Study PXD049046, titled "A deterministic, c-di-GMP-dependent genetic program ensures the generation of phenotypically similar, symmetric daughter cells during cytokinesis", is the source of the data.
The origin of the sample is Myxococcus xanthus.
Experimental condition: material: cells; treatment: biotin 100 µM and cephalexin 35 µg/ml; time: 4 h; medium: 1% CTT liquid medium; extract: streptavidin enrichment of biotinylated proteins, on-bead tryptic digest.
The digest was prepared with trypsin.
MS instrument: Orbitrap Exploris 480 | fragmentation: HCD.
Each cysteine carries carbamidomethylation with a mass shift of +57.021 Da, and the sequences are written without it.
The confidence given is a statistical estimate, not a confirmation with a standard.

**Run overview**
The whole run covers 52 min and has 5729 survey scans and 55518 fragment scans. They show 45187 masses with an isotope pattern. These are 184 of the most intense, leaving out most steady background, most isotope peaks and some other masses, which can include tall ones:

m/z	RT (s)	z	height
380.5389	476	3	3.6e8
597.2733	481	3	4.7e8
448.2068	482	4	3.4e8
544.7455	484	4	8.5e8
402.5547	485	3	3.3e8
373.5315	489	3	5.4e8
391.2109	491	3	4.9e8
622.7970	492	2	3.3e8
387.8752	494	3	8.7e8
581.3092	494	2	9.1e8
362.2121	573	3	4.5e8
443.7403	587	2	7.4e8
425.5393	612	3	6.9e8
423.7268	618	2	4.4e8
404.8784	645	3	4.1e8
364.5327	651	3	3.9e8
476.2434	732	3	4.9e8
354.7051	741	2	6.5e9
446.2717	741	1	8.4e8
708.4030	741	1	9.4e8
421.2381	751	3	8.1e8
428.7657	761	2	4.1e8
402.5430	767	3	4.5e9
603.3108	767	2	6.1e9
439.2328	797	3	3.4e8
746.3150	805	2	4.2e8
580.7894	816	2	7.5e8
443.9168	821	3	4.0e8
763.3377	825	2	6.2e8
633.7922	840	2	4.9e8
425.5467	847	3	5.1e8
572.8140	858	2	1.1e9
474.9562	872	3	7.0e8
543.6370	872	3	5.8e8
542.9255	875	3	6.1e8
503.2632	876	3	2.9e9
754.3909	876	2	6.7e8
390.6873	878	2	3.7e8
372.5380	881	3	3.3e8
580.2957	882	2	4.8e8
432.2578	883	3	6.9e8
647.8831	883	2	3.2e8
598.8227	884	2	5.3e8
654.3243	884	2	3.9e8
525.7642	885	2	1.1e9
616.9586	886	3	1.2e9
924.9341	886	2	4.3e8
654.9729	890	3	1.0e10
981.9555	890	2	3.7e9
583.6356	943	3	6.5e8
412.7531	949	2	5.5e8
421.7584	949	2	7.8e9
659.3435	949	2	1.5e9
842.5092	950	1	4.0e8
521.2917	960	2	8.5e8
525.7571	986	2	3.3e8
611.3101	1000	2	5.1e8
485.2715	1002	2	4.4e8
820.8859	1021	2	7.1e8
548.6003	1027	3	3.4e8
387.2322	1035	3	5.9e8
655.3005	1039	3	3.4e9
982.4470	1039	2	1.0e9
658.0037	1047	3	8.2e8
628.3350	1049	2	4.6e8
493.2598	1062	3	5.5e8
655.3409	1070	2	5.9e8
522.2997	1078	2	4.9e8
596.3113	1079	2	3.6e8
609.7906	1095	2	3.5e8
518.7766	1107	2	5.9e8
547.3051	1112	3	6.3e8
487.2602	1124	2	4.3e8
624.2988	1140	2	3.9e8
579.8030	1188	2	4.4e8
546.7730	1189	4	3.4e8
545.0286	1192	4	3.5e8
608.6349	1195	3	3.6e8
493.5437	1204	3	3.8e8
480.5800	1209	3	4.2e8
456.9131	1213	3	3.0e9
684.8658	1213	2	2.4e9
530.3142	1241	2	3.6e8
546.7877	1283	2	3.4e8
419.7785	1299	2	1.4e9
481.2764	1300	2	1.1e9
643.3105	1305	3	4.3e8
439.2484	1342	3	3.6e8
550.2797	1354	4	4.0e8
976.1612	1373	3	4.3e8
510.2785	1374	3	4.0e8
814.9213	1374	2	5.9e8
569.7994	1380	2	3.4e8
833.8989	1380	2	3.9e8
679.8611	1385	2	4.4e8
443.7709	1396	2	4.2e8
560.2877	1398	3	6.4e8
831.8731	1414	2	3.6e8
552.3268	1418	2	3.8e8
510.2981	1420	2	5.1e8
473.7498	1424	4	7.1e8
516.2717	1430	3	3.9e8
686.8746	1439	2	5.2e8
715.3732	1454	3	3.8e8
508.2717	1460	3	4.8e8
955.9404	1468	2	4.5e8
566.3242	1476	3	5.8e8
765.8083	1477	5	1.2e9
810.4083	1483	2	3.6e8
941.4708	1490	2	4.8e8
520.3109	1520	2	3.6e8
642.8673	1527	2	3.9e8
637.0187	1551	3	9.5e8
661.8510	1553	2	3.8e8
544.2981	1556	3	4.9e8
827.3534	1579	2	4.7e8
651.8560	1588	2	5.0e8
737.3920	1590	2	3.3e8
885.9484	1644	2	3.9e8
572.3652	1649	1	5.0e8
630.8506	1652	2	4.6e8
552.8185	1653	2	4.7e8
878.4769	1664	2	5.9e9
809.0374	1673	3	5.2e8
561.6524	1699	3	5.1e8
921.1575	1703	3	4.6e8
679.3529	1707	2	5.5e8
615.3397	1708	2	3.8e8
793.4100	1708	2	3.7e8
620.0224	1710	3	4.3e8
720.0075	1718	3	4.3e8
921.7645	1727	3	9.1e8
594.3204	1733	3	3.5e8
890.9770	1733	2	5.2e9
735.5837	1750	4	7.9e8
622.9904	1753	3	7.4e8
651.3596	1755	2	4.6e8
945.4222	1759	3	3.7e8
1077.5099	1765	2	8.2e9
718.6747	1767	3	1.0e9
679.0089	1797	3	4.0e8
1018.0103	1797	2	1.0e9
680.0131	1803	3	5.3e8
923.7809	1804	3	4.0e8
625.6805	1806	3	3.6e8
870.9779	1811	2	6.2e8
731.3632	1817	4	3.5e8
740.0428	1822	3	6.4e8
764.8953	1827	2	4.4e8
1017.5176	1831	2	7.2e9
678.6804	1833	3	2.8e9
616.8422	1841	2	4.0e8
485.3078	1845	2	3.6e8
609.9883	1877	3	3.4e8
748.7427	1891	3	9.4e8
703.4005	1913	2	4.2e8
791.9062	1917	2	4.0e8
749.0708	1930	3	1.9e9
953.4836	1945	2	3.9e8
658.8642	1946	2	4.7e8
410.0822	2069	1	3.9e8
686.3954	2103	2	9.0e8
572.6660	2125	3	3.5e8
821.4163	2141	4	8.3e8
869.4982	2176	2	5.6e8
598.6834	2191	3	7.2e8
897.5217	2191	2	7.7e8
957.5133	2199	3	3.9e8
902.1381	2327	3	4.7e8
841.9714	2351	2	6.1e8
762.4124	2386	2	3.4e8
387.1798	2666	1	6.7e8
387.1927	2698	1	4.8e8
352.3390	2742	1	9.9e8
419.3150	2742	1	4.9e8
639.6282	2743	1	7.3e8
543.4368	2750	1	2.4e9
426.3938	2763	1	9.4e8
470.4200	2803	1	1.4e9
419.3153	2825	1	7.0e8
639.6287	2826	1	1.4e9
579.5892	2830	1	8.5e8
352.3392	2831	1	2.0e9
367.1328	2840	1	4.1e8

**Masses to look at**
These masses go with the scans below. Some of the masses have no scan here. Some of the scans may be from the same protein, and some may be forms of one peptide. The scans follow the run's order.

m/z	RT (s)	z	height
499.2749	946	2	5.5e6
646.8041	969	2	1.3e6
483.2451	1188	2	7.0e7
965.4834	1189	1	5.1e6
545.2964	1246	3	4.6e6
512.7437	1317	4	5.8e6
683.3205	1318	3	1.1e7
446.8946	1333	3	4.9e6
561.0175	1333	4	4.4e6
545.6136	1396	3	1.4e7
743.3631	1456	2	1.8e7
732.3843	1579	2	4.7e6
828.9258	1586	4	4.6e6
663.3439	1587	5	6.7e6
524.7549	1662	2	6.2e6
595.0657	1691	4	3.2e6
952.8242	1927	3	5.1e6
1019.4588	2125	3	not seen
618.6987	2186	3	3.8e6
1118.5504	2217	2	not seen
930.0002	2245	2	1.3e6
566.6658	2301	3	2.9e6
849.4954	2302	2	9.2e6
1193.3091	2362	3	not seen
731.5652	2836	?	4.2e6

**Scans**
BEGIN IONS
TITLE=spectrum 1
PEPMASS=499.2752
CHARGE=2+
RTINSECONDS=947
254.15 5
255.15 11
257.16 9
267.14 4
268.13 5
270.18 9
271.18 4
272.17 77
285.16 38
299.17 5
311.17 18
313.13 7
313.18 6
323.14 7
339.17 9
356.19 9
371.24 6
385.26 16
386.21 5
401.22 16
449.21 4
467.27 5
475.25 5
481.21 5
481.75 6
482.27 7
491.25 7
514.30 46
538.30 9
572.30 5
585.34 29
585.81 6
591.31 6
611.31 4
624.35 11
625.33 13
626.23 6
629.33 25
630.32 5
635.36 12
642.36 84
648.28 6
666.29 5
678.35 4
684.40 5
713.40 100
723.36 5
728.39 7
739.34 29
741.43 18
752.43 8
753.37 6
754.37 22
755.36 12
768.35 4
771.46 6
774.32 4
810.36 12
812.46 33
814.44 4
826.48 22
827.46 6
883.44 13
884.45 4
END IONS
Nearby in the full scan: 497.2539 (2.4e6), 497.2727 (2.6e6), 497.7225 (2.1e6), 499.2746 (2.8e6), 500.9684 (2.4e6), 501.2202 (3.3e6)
Suggested sequence: GNLAQLEPR
Posterior probability: 0.99
Competing matches: n/a
From: Isoleucine--tRNA ligase (ileS, Q1DFE1)
Fragment annotation: y2 +PR at 272.17 | y3 +E at 401.22 | y4 +L at 514.30 | y5 +Q at 642.36 | y6 +A at 713.40 | y7 +L at 826.48 | b3 +GNL at 285.16 | b4 +A at 356.19 | y2-17 at 255.15 | y5-18 at 624.35 | y5-17 at 625.33 | b3-18 at 267.14 | b3-17 at 268.13 | b4-17 at 339.17 | a3 at 257.16

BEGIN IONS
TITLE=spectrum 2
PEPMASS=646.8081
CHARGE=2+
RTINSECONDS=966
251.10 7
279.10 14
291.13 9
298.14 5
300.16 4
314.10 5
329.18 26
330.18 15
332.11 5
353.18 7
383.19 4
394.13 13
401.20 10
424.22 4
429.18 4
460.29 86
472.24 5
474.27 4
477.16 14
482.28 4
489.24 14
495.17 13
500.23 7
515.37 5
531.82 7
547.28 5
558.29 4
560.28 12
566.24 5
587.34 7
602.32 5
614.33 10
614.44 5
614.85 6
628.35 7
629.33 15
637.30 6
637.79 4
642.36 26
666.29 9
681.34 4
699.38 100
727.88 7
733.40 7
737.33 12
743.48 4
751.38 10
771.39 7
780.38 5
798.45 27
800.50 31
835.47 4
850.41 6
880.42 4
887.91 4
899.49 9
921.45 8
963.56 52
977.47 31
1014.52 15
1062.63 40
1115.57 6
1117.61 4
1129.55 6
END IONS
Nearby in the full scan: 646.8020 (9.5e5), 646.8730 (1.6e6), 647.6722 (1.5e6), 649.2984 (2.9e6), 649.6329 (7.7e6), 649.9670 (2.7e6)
Suggested sequence: YDDTVGPALEGR
Posterior probability: 0.99
Competing matches: n/a
From: Isoleucine--tRNA ligase (ileS, Q1DFE1)
Fragment annotation: y4 at 474.27 | y6 +PA at 642.36 | y7 +G at 699.38 | y8 +V at 798.45 | y9 +T at 899.49 | y10 +D at 1014.52 | y11 +D at 1129.55 | b2 +YD at 279.10 | b3 +D at 394.13 | b4 +T at 495.17 | b4-18 at 477.16 | a2 at 251.10 | int LEG at 300.16 | int DDT-18 at 314.10 | int DDT at 332.11

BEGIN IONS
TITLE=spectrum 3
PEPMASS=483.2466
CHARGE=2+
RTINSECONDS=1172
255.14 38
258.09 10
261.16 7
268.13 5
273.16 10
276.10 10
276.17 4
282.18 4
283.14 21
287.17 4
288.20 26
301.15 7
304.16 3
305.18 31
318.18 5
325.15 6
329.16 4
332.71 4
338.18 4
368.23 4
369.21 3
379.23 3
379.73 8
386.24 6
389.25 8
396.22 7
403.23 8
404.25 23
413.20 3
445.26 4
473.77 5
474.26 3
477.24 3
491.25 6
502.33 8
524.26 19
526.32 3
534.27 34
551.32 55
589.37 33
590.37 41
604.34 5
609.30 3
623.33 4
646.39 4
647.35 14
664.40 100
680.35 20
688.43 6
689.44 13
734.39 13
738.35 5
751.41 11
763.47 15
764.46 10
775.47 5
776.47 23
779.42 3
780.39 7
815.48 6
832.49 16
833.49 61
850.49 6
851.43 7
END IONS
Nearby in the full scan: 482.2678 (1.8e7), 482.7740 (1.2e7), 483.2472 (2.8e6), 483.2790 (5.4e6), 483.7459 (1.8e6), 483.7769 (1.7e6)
Suggested sequence: EGVGVWYR
Posterior probability: 0.90
Competing matches: n/a
From: Isoleucine--tRNA ligase (ileS, Q1DFE1)
Fragment annotation: y2 +YR at 338.18 | y3 +W at 524.26 | y4 +V at 623.33 | y5 +G at 680.35 | y6 +V at 779.42 | b3-18 at 268.13 | b4-18 at 325.15
Looks chimeric with: MGSVSLLTR (2+, m/z 482.27): b3 at 276.10 | y2 at 276.17 | y3 at 389.25 | y4 at 502.33 | y5 at 589.37 | y6 at 688.43 | y7 at 775.47 | y8 at 832.49

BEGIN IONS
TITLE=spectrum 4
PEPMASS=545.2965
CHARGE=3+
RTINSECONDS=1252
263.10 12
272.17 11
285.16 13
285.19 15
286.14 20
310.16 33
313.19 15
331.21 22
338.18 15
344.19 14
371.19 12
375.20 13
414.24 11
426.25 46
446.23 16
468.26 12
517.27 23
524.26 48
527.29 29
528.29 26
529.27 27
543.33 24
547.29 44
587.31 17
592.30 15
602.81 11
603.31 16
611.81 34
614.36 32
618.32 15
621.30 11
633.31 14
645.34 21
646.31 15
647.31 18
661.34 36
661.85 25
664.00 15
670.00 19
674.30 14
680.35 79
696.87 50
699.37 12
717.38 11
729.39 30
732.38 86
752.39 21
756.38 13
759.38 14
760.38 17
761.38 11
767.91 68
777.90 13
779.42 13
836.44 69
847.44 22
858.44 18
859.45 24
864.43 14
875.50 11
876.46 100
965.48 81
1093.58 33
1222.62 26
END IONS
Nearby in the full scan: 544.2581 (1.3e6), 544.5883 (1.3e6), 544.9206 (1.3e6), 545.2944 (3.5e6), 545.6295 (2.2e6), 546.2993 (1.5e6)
Relative to scan 3, this peptide measures about 668.39 Da heavier. Shared peaks include scan 3's y2, y3, y5 and y6.
Suggested sequence: VAAAVEKEGVGVWYR
Posterior probability: 0.99
Competing matches: n/a
From: Isoleucine--tRNA ligase (ileS, Q1DFE1)
Fragment annotation: y2 +YR at 338.18 | y3 +W at 524.26 | y5 +GV at 680.35 | y6 +V at 779.42 | y7 +G at 836.44 | y8 +E at 965.48 | y9 +K at 1093.58 | y9^2 at 547.29 | y10 +E at 1222.62 | y10^2 at 611.81 | y11^2 +V at 661.34 | y12^2 +A at 696.87 | y13^2 +A at 732.38 | y14^2 +A at 767.91 | b4 at 313.19 | y10-18^2 at 602.81 | y10-17^2 at 603.31 | y14-17^2 at 759.38 | a4 at 285.19 | int EGV at 286.14 | int AAVE at 371.19 | int KEGV at 414.24

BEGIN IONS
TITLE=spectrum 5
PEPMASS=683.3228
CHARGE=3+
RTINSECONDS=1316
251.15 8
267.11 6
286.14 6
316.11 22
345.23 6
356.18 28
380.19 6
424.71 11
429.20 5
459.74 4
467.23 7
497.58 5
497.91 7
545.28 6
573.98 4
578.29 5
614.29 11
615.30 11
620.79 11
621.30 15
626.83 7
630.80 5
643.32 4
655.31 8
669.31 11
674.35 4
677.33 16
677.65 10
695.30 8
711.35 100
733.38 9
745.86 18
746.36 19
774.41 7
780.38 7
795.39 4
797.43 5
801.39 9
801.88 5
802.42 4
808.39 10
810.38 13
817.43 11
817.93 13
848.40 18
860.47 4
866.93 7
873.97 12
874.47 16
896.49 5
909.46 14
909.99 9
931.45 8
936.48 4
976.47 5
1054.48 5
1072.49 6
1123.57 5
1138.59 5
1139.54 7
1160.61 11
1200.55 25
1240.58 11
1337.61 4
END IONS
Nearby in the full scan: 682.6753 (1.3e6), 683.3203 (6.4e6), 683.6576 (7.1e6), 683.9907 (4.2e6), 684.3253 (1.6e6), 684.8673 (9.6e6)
Suggested sequence: GEELEHLTYQHPFYER
Posterior probability: 0.99
Competing matches: n/a
From: Isoleucine--tRNA ligase (ileS, Q1DFE1)
Fragment annotation: y3 +YER at 467.23 | y4 +F at 614.29 | y5 +P at 711.35 | y5^2 at 356.18 | y6 +H at 848.40 | y6^2 at 424.71 | y7 +Q at 976.47 | y9 +TY at 1240.58 | y9^2 at 620.79 | y10^2 +L at 677.33 | y11^2 +H at 745.86 | y12^2 +E at 810.38 | y13^2 +L at 866.93 | y13^3 at 578.29 | y14^2 +E at 931.45 | y14^3 at 621.30 | b3 +GEE at 316.11 | b4 +L at 429.20 | b6 +EH at 695.30 | b7 +L at 808.39 | b9 +TY at 1072.49 | b10 +Q at 1200.55 | b11 +H at 1337.61 | b11^2 at 669.31 | b9-18 at 1054.48 | int HL at 251.15 | int EH at 267.11 | int LEH at 380.19 | y11^2 isotope at 746.36

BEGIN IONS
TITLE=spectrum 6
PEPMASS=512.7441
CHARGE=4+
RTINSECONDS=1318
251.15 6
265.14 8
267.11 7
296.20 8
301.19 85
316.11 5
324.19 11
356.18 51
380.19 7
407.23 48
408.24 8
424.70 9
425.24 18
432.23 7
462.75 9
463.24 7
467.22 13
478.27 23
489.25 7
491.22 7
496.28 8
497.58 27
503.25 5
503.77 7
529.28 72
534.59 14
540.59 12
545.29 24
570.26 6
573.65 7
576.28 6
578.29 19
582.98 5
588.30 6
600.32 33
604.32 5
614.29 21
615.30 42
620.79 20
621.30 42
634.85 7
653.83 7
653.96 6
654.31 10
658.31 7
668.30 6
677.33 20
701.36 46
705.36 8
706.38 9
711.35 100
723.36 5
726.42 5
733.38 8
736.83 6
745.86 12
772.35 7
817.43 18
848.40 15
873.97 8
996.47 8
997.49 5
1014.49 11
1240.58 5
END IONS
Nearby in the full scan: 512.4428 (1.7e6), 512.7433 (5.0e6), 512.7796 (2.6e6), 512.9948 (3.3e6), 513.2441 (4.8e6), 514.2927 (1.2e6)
Same neutral mass as scan 5, at another charge and at about the same time. Recurring here: that scan's y6, y6^2, y9, y9^2, y10^2, y11^2, y13^3 and y14^3.
Suggested sequence: GEELEHLTYQHPFYER
Posterior probability: 0.99
Competing matches: n/a
From: Isoleucine--tRNA ligase (ileS, Q1DFE1)
Fragment annotation: y3 +YER at 467.22 | y4 +F at 614.29 | y5 +P at 711.35 | y5^2 at 356.18 | y6 +H at 848.40 | y6^2 at 424.70 | y8^2 +YQ at 570.26 | y9 +T at 1240.58 | y9^2 at 620.79 | y10^2 +L at 677.33 | y11^2 +H at 745.86 | y11^3 at 497.58 | y12^3 +E at 540.59 | y13^3 +L at 578.29 | y14^3 +E at 621.30 | b3 +GEE at 316.11 | int LEH at 380.19

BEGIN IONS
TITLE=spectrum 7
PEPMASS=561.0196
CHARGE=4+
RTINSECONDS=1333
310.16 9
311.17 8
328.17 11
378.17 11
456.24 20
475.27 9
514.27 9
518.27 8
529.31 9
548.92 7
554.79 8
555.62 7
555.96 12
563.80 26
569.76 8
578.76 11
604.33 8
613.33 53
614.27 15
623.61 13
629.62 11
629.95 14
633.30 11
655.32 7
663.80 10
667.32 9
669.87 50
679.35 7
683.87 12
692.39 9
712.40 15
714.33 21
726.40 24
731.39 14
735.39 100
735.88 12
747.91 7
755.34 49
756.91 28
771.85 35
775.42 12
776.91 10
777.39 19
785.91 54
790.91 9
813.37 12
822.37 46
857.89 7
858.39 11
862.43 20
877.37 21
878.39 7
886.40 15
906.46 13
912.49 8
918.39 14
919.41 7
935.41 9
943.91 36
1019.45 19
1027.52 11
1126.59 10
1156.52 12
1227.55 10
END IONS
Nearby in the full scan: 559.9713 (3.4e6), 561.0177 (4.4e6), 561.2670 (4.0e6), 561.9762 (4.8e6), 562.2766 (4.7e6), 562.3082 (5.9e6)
Suggested sequence: GALLN[Deamidated]GATDTVAHTYPHCWR
Posterior probability: 0.90
Competing matches: n/a
From: Isoleucine--tRNA ligase (ileS, Q1DFE1)
Fragment annotation: y5 at 755.34 | y5^2 at 378.17 | y6 +Y at 918.39 | y7 +T at 1019.45 | y8 +H at 1156.52 | y8^2 at 578.76 | y9 +A at 1227.55 | y9^2 at 614.27 | y10^2 +V at 663.80 | y11^2 +T at 714.33 | y12^2 +D at 771.85 | y13^2 +T at 822.37 | y14^2 +A at 857.89 | y15^2 +G at 886.40 | y16^2 +N[Deamidated] at 943.91 | y16^3 at 629.62 | y17^3 +L at 667.32 | y8-18^2 at 569.76 | y13-18^2 at 813.37 | y16-17^2 at 935.41 | y16^3 isotope at 629.95 | y14^2 isotope at 858.39

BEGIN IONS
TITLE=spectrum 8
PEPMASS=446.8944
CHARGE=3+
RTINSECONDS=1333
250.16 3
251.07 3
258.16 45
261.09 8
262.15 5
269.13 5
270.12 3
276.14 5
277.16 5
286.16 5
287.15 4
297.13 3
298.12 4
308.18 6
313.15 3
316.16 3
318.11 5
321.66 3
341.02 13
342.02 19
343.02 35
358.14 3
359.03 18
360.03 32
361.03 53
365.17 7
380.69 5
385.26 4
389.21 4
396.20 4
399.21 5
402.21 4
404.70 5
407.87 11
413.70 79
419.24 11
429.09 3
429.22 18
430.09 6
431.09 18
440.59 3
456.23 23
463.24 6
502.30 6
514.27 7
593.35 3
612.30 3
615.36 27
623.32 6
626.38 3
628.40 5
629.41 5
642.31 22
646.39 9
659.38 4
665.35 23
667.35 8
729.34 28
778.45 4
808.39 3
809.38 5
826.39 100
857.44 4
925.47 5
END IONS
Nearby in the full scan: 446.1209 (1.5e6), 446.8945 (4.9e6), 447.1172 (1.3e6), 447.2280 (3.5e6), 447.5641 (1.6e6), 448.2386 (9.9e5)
Suggested sequence: VQWVPSWGHSR
Posterior probability: 0.98
Competing matches: n/a
From: Isoleucine--tRNA ligase (ileS, Q1DFE1)
Fragment annotation: y2 +SR at 262.15 | y3 +H at 399.21 | y4 +G at 456.23 | y5 +W at 642.31 | y5^2 at 321.66 | y6 +S at 729.34 | y6^2 at 365.17 | y7 +P at 826.39 | y7^2 at 413.70 | y8 +V at 925.47 | y8^2 at 463.24 | y5-17^2 at 313.15 | y7-18 at 808.39 | y7-18^2 at 404.70 | b3-18 at 396.20

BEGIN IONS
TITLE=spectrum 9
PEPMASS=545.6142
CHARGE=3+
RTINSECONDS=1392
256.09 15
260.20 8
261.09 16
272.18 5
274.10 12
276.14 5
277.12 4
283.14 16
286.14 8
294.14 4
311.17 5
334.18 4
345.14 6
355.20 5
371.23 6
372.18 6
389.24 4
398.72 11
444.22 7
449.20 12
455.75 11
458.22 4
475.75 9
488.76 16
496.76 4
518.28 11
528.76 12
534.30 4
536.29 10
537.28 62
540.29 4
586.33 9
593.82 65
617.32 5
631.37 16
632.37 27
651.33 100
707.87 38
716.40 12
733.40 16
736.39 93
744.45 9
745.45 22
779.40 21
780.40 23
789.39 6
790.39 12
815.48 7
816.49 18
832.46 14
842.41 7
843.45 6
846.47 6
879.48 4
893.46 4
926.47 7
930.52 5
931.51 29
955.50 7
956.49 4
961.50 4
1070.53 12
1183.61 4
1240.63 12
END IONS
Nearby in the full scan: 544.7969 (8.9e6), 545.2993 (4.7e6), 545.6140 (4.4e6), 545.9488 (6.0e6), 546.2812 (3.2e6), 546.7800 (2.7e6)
Suggested sequence: YGLDIYNPVRPDGR
Posterior probability: 0.99
Competing matches: n/a
From: Isoleucine--tRNA ligase (ileS, Q1DFE1)
Fragment annotation: y4 at 444.22 | y7^2 +PVR at 398.72 | y8^2 +N at 455.75 | y9^2 +Y at 537.28 | y10^2 +I at 593.82 | y11^2 +D at 651.33 | y12^2 +L at 707.87 | y13^2 +G at 736.39 | b3 +YGL at 334.18 | b4 +D at 449.20 | y8-17 at 893.46 | int GLD at 286.14
Looks chimeric with: GTDALLEEIK (2+, m/z 544.80): y2 at 260.20 | b3 at 274.10 | b4 at 345.14 | y3 at 389.24 | b5 at 458.22 | y4 at 518.28 | y5 at 631.37 | y6 at 744.45 | y8 at 930.52

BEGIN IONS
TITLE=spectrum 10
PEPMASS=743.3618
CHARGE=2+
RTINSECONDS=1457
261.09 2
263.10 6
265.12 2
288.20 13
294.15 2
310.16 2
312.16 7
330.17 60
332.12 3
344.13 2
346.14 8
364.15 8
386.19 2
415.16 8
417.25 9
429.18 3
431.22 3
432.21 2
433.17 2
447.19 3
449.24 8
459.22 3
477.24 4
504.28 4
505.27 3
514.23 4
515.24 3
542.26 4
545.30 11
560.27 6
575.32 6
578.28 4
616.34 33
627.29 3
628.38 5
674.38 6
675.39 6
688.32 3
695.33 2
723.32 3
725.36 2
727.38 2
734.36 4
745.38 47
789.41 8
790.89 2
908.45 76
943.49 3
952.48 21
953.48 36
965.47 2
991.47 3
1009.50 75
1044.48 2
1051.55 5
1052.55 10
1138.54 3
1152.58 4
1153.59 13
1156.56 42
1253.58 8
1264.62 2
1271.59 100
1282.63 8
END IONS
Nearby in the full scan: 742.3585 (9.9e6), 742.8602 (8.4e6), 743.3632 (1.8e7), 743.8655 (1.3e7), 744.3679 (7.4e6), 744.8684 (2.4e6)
Suggested sequence: TLDFTYEAQEIR
Posterior probability: 0.99
Competing matches: n/a
From: Isoleucine--tRNA ligase (ileS, Q1DFE1)
Fragment annotation: y2 +IR at 288.20 | y3 +E at 417.25 | y4 +Q at 545.30 | y5 +A at 616.34 | y6 +E at 745.38 | y7 +Y at 908.45 | y8 +T at 1009.50 | y9 +F at 1156.56 | y10 +D at 1271.59 | b3 +TLD at 330.17 | b4 +F at 477.24 | b5 +T at 578.28 | y6-18 at 727.38 | y9-18 at 1138.54 | y10-18 at 1253.58 | b3-18 at 312.16 | b4-18 at 459.22 | b5-18 at 560.27 | a4 at 449.24 | precursor-18^2 at 734.36 | int DF at 263.10 | int TY at 265.12 | int DFT-18 at 346.14 | int DFT at 364.15
Looks chimeric with: AMETVYDVASLER (2+, m/z 742.36): b4 at 433.17 | y4 at 504.28 | y5 at 575.32 | y6 at 674.38 | y7 at 789.41 | y8 at 952.48 | y9 at 1051.55

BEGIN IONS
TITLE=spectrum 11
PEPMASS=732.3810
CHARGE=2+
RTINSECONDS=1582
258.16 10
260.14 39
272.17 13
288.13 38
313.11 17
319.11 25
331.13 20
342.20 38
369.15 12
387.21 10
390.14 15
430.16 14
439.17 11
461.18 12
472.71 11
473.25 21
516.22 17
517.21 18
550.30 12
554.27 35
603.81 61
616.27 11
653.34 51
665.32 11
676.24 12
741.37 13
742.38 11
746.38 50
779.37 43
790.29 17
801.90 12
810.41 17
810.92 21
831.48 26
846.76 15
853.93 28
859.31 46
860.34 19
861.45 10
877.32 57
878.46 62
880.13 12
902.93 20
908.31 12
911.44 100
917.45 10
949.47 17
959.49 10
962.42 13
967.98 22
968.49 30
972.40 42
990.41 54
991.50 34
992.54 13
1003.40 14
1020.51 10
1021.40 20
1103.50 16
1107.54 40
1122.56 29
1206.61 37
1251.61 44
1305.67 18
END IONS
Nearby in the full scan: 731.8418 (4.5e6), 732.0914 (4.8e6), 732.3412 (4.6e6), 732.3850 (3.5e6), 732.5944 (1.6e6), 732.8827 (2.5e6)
Suggested sequence: IVEMLVNDFQQK
Posterior probability: 0.90
Competing matches: n/a
From: DnaK family protein (MXAN_5159, Q1D211)
Fragment annotation: y4 at 550.30 | y5 +D at 665.32 | y6 +N at 779.37 | y9 +MLV at 1122.56 | y10 +E at 1251.61 | b3 +IVE at 342.20

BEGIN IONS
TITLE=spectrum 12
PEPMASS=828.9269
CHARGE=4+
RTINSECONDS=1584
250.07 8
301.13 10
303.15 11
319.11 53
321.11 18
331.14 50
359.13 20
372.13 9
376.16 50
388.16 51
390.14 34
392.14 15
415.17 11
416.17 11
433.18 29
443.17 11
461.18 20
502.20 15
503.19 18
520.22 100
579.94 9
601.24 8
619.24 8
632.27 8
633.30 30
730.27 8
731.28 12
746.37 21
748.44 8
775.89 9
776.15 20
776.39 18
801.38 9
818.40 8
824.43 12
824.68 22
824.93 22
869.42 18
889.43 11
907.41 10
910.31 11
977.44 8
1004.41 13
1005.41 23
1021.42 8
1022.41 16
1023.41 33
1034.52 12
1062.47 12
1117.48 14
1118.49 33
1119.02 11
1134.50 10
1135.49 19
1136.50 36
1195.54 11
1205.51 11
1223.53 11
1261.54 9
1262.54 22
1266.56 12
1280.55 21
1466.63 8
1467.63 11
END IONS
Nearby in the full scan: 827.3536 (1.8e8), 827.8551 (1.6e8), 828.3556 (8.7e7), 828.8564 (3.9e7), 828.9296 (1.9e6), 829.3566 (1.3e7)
Suggested sequence: VILGEHVTLDAGTGLVHTAPGHGQEDYEVGLK
Posterior probability: 0.60
Competing matches: n/a
From: Isoleucine--tRNA ligase (ileS, Q1DFE1), if the peptide is right
Fragment annotation: y16^2 at 869.42 | y16^3 at 579.94 | y30^4 at 775.89 | b7 at 748.44 | precursor-18^4 at 824.43 | precursor-17^4 at 824.68 | y30^4 isotope at 776.15 | precursor-17^4 isotope at 824.93

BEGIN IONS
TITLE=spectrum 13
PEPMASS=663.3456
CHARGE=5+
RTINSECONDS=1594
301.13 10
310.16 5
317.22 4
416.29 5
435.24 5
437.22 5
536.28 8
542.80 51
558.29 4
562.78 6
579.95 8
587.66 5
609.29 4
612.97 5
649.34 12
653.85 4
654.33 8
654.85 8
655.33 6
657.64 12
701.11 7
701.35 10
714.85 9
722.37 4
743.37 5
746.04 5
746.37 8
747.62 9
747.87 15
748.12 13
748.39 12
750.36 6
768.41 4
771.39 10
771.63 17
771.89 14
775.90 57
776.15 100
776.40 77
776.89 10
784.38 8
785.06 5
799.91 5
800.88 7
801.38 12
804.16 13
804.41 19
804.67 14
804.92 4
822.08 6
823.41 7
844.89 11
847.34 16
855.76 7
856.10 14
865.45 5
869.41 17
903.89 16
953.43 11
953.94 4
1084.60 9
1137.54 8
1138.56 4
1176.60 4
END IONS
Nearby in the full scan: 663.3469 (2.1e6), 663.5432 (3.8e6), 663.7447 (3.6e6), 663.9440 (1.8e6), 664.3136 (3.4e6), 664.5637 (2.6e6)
Suggested sequence: VILGEHVTLDAGTGLVHTAPGHGQEDYEVGLK
Posterior probability: 0.90
Competing matches: n/a
From: Isoleucine--tRNA ligase (ileS, Q1DFE1)
Fragment annotation: y3 +GLK at 317.22 | y4 +V at 416.29 | y7 +DYE at 823.41 | y10 +GQE at 1137.54 | y13^2 +PGH at 714.85 | y14^2 +A at 750.36 | y15^2 +T at 800.88 | y16^2 +H at 869.41 | y16^3 at 579.95 | y17^3 +V at 612.97 | y21^3 at 722.37 | y22^3 +A at 746.04 | y23^3 +D at 784.38 | y24^3 +L at 822.08 | y25^3 +T at 855.76 | b13^2 at 653.85 | y22^3 isotope at 746.37 | y15^2 isotope at 801.38 | y25^3 isotope at 856.10

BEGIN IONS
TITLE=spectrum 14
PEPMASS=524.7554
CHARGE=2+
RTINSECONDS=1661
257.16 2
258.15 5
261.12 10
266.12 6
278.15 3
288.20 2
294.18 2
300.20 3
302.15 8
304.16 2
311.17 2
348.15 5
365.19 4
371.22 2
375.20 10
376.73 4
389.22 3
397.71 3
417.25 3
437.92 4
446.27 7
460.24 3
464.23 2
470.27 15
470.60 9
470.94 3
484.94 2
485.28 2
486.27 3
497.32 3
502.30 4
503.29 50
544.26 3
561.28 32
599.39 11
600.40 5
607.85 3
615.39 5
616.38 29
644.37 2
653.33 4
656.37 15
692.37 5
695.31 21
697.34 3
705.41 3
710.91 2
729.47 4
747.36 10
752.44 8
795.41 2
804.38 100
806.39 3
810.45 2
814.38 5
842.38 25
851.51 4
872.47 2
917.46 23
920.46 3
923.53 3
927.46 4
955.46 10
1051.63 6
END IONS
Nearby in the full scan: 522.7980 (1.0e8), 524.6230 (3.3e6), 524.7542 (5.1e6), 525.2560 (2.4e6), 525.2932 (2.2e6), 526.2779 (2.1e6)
Suggested sequence: MLGWWAER
Posterior probability: 0.99
Competing matches: n/a
From: Isoleucine--tRNA ligase (ileS, Q1DFE1)
Fragment annotation: y2 +ER at 304.16 | y3 +A at 375.20 | y4 +W at 561.28 | y5 +W at 747.36 | y6 +G at 804.38 | y7 +L at 917.46 | b3 +MLG at 302.15 | y4-17 at 544.26
Looks chimeric with: YPPYSLVHLINQK (3+, m/z 524.62): b2 at 261.12 | y3 at 389.22 | y4 at 502.30 | y5 at 615.39 | y6 at 752.44 | y7 at 851.51 | y9 at 1051.63

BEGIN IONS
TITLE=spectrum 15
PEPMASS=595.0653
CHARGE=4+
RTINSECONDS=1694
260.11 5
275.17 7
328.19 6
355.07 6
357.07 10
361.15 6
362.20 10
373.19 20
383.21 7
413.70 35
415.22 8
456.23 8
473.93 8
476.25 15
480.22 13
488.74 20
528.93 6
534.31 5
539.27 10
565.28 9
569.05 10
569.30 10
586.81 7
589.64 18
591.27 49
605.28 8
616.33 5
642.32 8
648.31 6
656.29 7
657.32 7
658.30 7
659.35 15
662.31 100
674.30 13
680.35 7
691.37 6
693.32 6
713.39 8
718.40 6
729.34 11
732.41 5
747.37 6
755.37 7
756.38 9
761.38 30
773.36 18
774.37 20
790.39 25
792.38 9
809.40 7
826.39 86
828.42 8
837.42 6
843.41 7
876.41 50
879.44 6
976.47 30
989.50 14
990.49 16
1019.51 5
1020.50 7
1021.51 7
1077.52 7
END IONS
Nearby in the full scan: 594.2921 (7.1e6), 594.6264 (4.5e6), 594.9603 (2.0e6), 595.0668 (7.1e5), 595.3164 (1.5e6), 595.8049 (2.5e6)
Relative to scan 8, this peptide measures about 1038.57 Da heavier. Shared peaks include that scan's y4, y5, y6, y7 and y7^2.
Suggested sequence: QVVLEQVDKVQWVPSWGHSR
Posterior probability: 0.60
Competing matches: n/a
From: Isoleucine--tRNA ligase (ileS, Q1DFE1), if the peptide is right
Fragment annotation: y4 at 456.23 | y5 +W at 642.32 | y6 +S at 729.34 | y7 +P at 826.39 | y7^2 at 413.70
Looks chimeric with: MIQMTSVLDVADNSGAK (3+, m/z 593.96): y3 at 275.17 | y4 at 362.20 | b3 at 373.19 | y5 at 476.25 | y6 at 591.27 | b5 at 605.28 | y7 at 662.31 | y8 at 761.38 | y9 at 876.41 | y10 at 989.50

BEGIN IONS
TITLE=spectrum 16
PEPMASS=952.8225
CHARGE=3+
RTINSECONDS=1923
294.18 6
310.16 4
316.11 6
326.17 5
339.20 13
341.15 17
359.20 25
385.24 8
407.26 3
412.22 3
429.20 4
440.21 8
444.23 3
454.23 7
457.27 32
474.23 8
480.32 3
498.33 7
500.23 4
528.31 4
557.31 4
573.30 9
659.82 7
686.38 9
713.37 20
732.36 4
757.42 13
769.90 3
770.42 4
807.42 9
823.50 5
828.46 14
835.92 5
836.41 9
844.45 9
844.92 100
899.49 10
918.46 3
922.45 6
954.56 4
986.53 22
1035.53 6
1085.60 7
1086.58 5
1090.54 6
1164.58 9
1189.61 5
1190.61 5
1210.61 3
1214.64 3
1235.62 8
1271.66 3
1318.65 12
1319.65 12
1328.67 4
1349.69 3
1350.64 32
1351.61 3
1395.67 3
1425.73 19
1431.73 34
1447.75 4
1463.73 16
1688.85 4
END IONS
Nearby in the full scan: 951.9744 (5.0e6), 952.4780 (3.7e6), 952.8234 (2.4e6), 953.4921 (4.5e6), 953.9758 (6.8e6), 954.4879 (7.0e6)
Suggested sequence: ADELAVK[Biotin]HVELPGGEVSAAALVDPSR
Posterior probability: 0.90
Competing matches: n/a
From: Isoleucine--tRNA ligase (ileS, Q1DFE1)
Fragment annotation: y3 +PSR at 359.20 | y4 +D at 474.23 | y5 +V at 573.30 | y6 +L at 686.38 | y7 +A at 757.42 | y8 +A at 828.46 | y9 +A at 899.49 | y10 +S at 986.53 | y11 +V at 1085.60 | y12 +E at 1214.64 | y13 +G at 1271.66 | y14 +G at 1328.67 | y15 +P at 1425.73 | y15^2 at 713.37 | y16^2 +L at 769.90 | b3 +ADE at 316.11 | b4 +L at 429.20 | b5 +A at 500.23 | b8 +VK[Biotin]H at 1090.54 | b9 +V at 1189.61 | b10 +E at 1318.65 | b10^2 at 659.82 | b11 +L at 1431.73 | int PGGE at 341.15 | int PGGEV at 440.21 | b9 isotope at 1190.61 | b10 isotope at 1319.65

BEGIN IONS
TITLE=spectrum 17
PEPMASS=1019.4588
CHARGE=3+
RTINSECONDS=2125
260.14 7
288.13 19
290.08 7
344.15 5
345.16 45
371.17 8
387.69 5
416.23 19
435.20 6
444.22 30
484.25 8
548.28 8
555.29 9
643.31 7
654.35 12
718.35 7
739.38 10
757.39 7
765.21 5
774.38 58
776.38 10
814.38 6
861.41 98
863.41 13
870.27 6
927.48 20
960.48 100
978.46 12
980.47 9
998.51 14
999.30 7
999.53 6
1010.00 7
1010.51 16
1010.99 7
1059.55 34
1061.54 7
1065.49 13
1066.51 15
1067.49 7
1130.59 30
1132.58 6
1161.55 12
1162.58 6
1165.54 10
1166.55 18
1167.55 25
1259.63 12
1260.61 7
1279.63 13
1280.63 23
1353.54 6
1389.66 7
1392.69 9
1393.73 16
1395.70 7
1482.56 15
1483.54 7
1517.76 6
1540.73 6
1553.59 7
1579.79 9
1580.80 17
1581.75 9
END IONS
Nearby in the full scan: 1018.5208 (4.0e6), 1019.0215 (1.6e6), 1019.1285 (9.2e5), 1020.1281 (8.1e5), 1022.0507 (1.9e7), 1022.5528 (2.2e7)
Suggested sequence: TWGVPICIAYCEGCEEAVVSPELMER with an M+1 precursor
Posterior probability: 0.99
Competing matches: n/a
From: Isoleucine--tRNA ligase (ileS, Q1DFE1)
Fragment annotation: y3 +MER at 435.20 | y4 +L at 548.28 | y6 +PE at 774.38 | y6^2 at 387.69 | y7 +S at 861.41 | y8 +V at 960.48 | y9 +V at 1059.55 | y10 +A at 1130.59 | y11 +E at 1259.63 | b2 +TW at 288.13 | b3 +G at 345.16 | b4 +V at 444.22 | b6 +PI at 654.35 | b7 +C at 814.38 | b8 +I at 927.48 | b9 +A at 998.51 | a2 at 260.14 | int CE at 290.08 | int PIC at 371.17

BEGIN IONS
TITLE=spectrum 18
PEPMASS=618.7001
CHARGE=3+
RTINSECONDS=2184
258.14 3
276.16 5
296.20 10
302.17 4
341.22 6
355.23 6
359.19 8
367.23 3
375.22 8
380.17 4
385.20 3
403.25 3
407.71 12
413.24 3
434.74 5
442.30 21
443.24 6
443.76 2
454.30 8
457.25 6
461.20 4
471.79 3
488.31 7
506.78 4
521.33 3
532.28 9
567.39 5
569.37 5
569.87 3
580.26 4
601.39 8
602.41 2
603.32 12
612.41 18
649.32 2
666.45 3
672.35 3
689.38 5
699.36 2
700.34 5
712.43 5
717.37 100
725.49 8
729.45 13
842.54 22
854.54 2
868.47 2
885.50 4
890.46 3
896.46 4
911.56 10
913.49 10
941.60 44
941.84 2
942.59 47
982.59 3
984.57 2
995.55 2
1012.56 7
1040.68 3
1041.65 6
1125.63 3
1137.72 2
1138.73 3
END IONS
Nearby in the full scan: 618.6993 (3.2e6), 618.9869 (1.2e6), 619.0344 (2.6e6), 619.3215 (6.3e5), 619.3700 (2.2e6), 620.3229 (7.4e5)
Suggested sequence: RVFEANPVVIQLLVEK
Posterior probability: 0.99
Competing matches: n/a
From: Isoleucine--tRNA ligase (ileS, Q1DFE1)
Fragment annotation: y2 +EK at 276.16 | y3 +V at 375.22 | y4 +L at 488.31 | y5 +L at 601.39 | y6 +Q at 729.45 | y7 +I at 842.54 | y8 +V at 941.60 | y9 +V at 1040.68 | y10 +P at 1137.72 | y10^2 at 569.37 | b3 +RVF at 403.25 | b4 +E at 532.28 | b5 +A at 603.32 | b5^2 at 302.17 | b6 +N at 717.37 | b6^2 at 359.19 | b7^2 +P at 407.71 | b8 +V at 913.49 | b8^2 at 457.25 | b9 +V at 1012.56 | b9^2 at 506.78 | b10 +I at 1125.63 | y2-18 at 258.14 | y6-17 at 712.43 | b6-18 at 699.36 | b6-17 at 700.34 | b8-17 at 896.46 | a6 at 689.38 | int PVV at 296.20 | int VIQ at 341.22 | int IQL at 355.23 | int VIQL at 454.30 | y10 isotope at 1138.73

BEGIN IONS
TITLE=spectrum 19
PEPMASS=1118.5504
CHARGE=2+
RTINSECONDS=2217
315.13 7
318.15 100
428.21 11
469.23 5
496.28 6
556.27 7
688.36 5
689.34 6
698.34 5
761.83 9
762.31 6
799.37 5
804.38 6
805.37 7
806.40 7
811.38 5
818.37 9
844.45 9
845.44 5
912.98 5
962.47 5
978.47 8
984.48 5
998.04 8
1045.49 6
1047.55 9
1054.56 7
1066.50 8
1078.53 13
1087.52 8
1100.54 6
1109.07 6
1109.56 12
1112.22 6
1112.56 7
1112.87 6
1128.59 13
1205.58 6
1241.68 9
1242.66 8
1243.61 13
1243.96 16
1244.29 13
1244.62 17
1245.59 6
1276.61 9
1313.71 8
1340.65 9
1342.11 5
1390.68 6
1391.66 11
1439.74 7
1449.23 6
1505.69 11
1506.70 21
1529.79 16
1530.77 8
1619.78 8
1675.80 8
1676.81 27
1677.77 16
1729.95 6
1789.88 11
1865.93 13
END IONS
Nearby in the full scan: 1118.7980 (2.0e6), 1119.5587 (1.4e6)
Suggested sequence: STGSILGIDFGTTNTAAAFFDK with an M+2 precursor
Posterior probability: 0.90
Competing matches: n/a
From: DnaK family protein (MXAN_5159, Q1D211)
Fragment annotation: y4 at 556.27 | y6 +AA at 698.34 | y9 +NTA at 984.48 | y12 +GTT at 1243.61 | y13 +F at 1390.68 | y14 +D at 1505.69 | y16 +GI at 1675.80 | b9 at 844.45 | b4-18 at 315.13 | b5-18 at 428.21 | y12 isotope at 1244.62 | y14 isotope at 1506.70 | y16 isotope at 1676.81

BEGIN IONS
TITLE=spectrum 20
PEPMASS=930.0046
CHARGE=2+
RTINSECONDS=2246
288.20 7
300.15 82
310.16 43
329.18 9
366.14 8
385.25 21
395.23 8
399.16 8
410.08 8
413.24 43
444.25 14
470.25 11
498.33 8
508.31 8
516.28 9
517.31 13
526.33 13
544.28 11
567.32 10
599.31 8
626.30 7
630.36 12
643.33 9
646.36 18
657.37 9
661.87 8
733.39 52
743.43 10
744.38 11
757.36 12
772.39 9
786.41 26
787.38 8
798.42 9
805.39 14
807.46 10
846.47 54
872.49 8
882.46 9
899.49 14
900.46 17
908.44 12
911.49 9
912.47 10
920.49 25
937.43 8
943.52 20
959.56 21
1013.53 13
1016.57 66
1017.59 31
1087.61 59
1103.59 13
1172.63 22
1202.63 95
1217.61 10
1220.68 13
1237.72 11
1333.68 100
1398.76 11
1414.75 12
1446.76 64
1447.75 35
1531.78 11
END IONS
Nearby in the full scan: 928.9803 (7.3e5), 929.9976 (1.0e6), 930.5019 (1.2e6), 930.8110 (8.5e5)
Suggested sequence: LGEILMDAGLLSETQLR
Posterior probability: 0.99
Competing matches: n/a
From: General secretory system II protein E, N-terminal domain protein (MXAN_3836, Q1D5Q5)
Fragment annotation: y2 +LR at 288.20 | y4 +TQ at 517.31 | y5 +E at 646.36 | y6 +S at 733.39 | y7 +L at 846.47 | y8 +L at 959.56 | y9 +G at 1016.57 | y10 +A at 1087.61 | y11 +D at 1202.63 | y12 +M at 1333.68 | y13 +L at 1446.76 | b3 +LGE at 300.15 | b4 +I at 413.24 | b5 +L at 526.33 | b6 +M at 657.37 | b7 +D at 772.39 | b9 +AG at 900.46 | b10 +L at 1013.53 | b4-18 at 395.23 | b5-18 at 508.31 | a4 at 385.25

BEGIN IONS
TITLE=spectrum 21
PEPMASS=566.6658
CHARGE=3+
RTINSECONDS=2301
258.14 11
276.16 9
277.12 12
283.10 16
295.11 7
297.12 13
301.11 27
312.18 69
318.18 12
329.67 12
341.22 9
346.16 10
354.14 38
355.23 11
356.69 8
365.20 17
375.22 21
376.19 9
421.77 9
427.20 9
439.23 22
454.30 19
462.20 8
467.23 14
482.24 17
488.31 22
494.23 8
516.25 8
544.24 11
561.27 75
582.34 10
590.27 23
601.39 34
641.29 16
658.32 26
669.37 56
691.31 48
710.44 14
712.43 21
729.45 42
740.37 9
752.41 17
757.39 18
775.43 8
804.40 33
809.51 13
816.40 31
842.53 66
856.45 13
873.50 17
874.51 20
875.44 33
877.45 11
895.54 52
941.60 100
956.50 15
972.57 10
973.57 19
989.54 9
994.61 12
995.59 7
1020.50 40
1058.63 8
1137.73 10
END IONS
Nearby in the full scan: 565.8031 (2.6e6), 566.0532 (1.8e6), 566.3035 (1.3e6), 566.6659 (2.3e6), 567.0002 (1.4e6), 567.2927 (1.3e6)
Relative to scan 18, this peptide measures about 156.10 Da lighter. Shared peaks include scan 18's y2, y3, y4, y5, y6, y7, y8 and y10. Shifted by that mass: that scan's b4 to 376.19 (b3 here), b6 to 561.27 (b5 here), b8 to 757.39 (b7 here), b9 to 856.45 (b8 here).
Suggested sequence: VFEANPVVIQLLVEK
Posterior probability: 0.99
Competing matches: n/a
From: Isoleucine--tRNA ligase (ileS, Q1DFE1)
Fragment annotation: y2 +EK at 276.16 | y3 +V at 375.22 | y4 +L at 488.31 | y5 +L at 601.39 | y6 +Q at 729.45 | y7 +I at 842.53 | y7^2 at 421.77 | y8 +V at 941.60 | y10 +PV at 1137.73 | b3 +VFE at 376.19 | b5 +AN at 561.27 | b6 +P at 658.32 | b7 +V at 757.39 | b8 +V at 856.45 | y2-18 at 258.14 | y6-17 at 712.43 | b5-17 at 544.24 | b6-17 at 641.29 | b7-17 at 740.37 | int VIQ at 341.22 | int IQL at 355.23 | int VIQL at 454.30 | int FEAN at 462.20
Looks chimeric with: DGQVVIRPIMYIALTYDHR (4+, m/z 565.80): b3 at 301.11 | y2 at 312.18 | y3 at 427.20 | y4 at 590.27 | y5 at 691.31 | y6 at 804.40 | y7 at 875.44

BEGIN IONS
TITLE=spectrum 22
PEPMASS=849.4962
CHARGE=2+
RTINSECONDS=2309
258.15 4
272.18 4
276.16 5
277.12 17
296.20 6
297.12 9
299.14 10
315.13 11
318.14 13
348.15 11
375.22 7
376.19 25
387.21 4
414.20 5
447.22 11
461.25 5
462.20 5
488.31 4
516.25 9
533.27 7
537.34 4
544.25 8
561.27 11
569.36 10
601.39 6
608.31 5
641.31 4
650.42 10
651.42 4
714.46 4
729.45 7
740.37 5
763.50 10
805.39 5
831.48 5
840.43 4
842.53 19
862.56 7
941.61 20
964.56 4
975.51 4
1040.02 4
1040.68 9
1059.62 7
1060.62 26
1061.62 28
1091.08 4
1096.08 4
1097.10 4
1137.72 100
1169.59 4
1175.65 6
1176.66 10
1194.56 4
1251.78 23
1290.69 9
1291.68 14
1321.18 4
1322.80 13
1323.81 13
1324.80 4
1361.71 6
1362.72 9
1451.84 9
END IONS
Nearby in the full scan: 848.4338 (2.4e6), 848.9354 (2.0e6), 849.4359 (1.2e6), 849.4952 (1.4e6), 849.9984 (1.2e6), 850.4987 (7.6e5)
Same neutral mass as scan 21, in a different charge state and at about the same time. Shared peaks include that scan's y2, y3, y4, y5, y6, y7, y8 and y10.
Suggested sequence: VFEANPVVIQLLVEK
Posterior probability: 0.99
Competing matches: n/a
From: Isoleucine--tRNA ligase (ileS, Q1DFE1)
Fragment annotation: y2 +EK at 276.16 | y3 +V at 375.22 | y4 +L at 488.31 | y5 +L at 601.39 | y6 +Q at 729.45 | y7 +I at 842.53 | y8 +V at 941.61 | y9 +V at 1040.68 | y10 +P at 1137.72 | y10^2 at 569.36 | y11 +N at 1251.78 | y12 +A at 1322.80 | y13 +E at 1451.84 | b3 +VFE at 376.19 | b4 +A at 447.22 | b5 +N at 561.27 | y2-18 at 258.15 | b5-17 at 544.25 | b7-17 at 740.37 | a5 at 533.27 | int FE at 277.12 | int PVV at 296.20 | int EAN-18 at 297.12 | int EAN at 315.13 | int FEA at 348.15 | int FEAN at 462.20 | int PVVIQ at 537.34 | int PVVIQL at 650.42 | y12 isotope at 1323.81

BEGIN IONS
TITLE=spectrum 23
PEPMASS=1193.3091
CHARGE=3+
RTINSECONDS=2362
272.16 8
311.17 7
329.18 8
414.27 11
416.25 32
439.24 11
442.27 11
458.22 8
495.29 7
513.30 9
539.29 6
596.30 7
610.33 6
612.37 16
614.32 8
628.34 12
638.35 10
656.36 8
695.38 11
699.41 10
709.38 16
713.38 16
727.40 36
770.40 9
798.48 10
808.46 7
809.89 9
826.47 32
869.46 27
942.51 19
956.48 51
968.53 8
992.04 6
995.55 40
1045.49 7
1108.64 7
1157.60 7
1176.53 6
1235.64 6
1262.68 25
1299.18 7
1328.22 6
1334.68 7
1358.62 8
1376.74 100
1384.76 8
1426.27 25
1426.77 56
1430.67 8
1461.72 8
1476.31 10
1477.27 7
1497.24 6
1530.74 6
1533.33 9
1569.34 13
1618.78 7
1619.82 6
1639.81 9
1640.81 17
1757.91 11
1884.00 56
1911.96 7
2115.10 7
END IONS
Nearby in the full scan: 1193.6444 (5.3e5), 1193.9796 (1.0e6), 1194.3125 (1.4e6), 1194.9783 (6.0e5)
Suggested sequence: GITGLADVVPMPISIMVPGGAQHEVIPANTPVPATK
Posterior probability: 0.90
Competing matches: n/a
From: DnaK family protein (MXAN_5159, Q1D211)
Fragment annotation: y4 at 416.25 | y6 +PV at 612.37 | y10 at 995.55 | y11 +I at 1108.64 | y19 at 1884.00 | y19^2 at 942.51 | y20^2 +V at 992.04 | y23^2 +SIM at 1157.60 | y25^2 +PI at 1262.68 | y26^2 +M at 1328.22 | y27^2 +P at 1376.74 | y28^2 +V at 1426.27 | y30^2 +DV at 1533.33 | b3 +GIT at 272.16 | b4 +G at 329.18 | b5 +L at 442.27 | b6 +A at 513.30 | b7 +D at 628.34 | b8 +V at 727.40 | b9 +V at 826.47 | b25^2 at 1235.64 | b4-18 at 311.17 | b6-18 at 495.29 | b7-18 at 610.33 | b8-18 at 709.38 | b9-18 at 808.46 | a5 at 414.27 | a8 at 699.41 | a9 at 798.48 | int PMPI at 439.24 | y28^2 isotope at 1426.77

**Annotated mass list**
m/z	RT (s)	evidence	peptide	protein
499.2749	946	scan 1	GNLAQLEPR	ileS
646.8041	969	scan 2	YDDTVGPALEGR	ileS
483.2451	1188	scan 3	EGVGVWYR	ileS
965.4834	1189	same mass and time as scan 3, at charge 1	EGVGVWYR	ileS
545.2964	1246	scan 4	VAAAVEKEGVGVWYR	ileS
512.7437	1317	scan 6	GEELEHLTYQHPFYER	ileS
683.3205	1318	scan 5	GEELEHLTYQHPFYER	ileS
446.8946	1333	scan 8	VQWVPSWGHSR	ileS
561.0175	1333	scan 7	GALLN[Deamidated]GATDTVAHTYPHCWR	ileS
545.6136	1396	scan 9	YGLDIYNPVRPDGR	ileS
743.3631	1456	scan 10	TLDFTYEAQEIR	ileS
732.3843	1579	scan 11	IVEMLVNDFQQK	DnaK family protein (Q1D211)
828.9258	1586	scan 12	VILGEHVTLDAGTGLVHTAPGHGQEDYEVGLK (uncertain)	ileS, if the peptide is right
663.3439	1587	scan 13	VILGEHVTLDAGTGLVHTAPGHGQEDYEVGLK	ileS
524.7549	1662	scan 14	MLGWWAER	ileS
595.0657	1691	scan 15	QVVLEQVDKVQWVPSWGHSR (uncertain)	ileS, if the peptide is right
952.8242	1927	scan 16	ADELAVK[Biotin]HVELPGGEVSAAALVDPSR	ileS
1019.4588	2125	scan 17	TWGVPICIAYCEGCEEAVVSPELMER with an M+1 precursor	ileS
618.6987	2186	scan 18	RVFEANPVVIQLLVEK	ileS
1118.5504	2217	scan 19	STGSILGIDFGTTNTAAAFFDK with an M+2 precursor	DnaK family protein (Q1D211)
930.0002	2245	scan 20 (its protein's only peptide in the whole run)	LGEILMDAGLLSETQLR	General secretory system II protein E, N-terminal domain protein (Q1D5Q5) (rests on one peptide)
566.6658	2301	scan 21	VFEANPVVIQLLVEK	ileS
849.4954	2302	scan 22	VFEANPVVIQLLVEK	ileS
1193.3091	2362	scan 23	GITGLADVVPMPISIMVPGGAQHEVIPANTPVPATK	DnaK family protein (Q1D211)
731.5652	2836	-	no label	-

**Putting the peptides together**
- Scans 1, 2, 3, 4, 5, 6, 7, 8, 9, 10, 13, 14, 16, 17, 18, 21 and 22: 15 peptides of Isoleucine--tRNA ligase (ileS, Q1DFE1). These scans cover residues 26-42, 166-177, 294-319, 326-341, 345-438, 476-486 and 504-544 of its 966 residues. Scans 12 and 15 may belong here too.
- Scans 11, 19 and 23: 3 peptides of DnaK family protein (MXAN_5159, Q1D211). These scans cover residues 2-23, 234-245 and 383-418 of its 504 residues.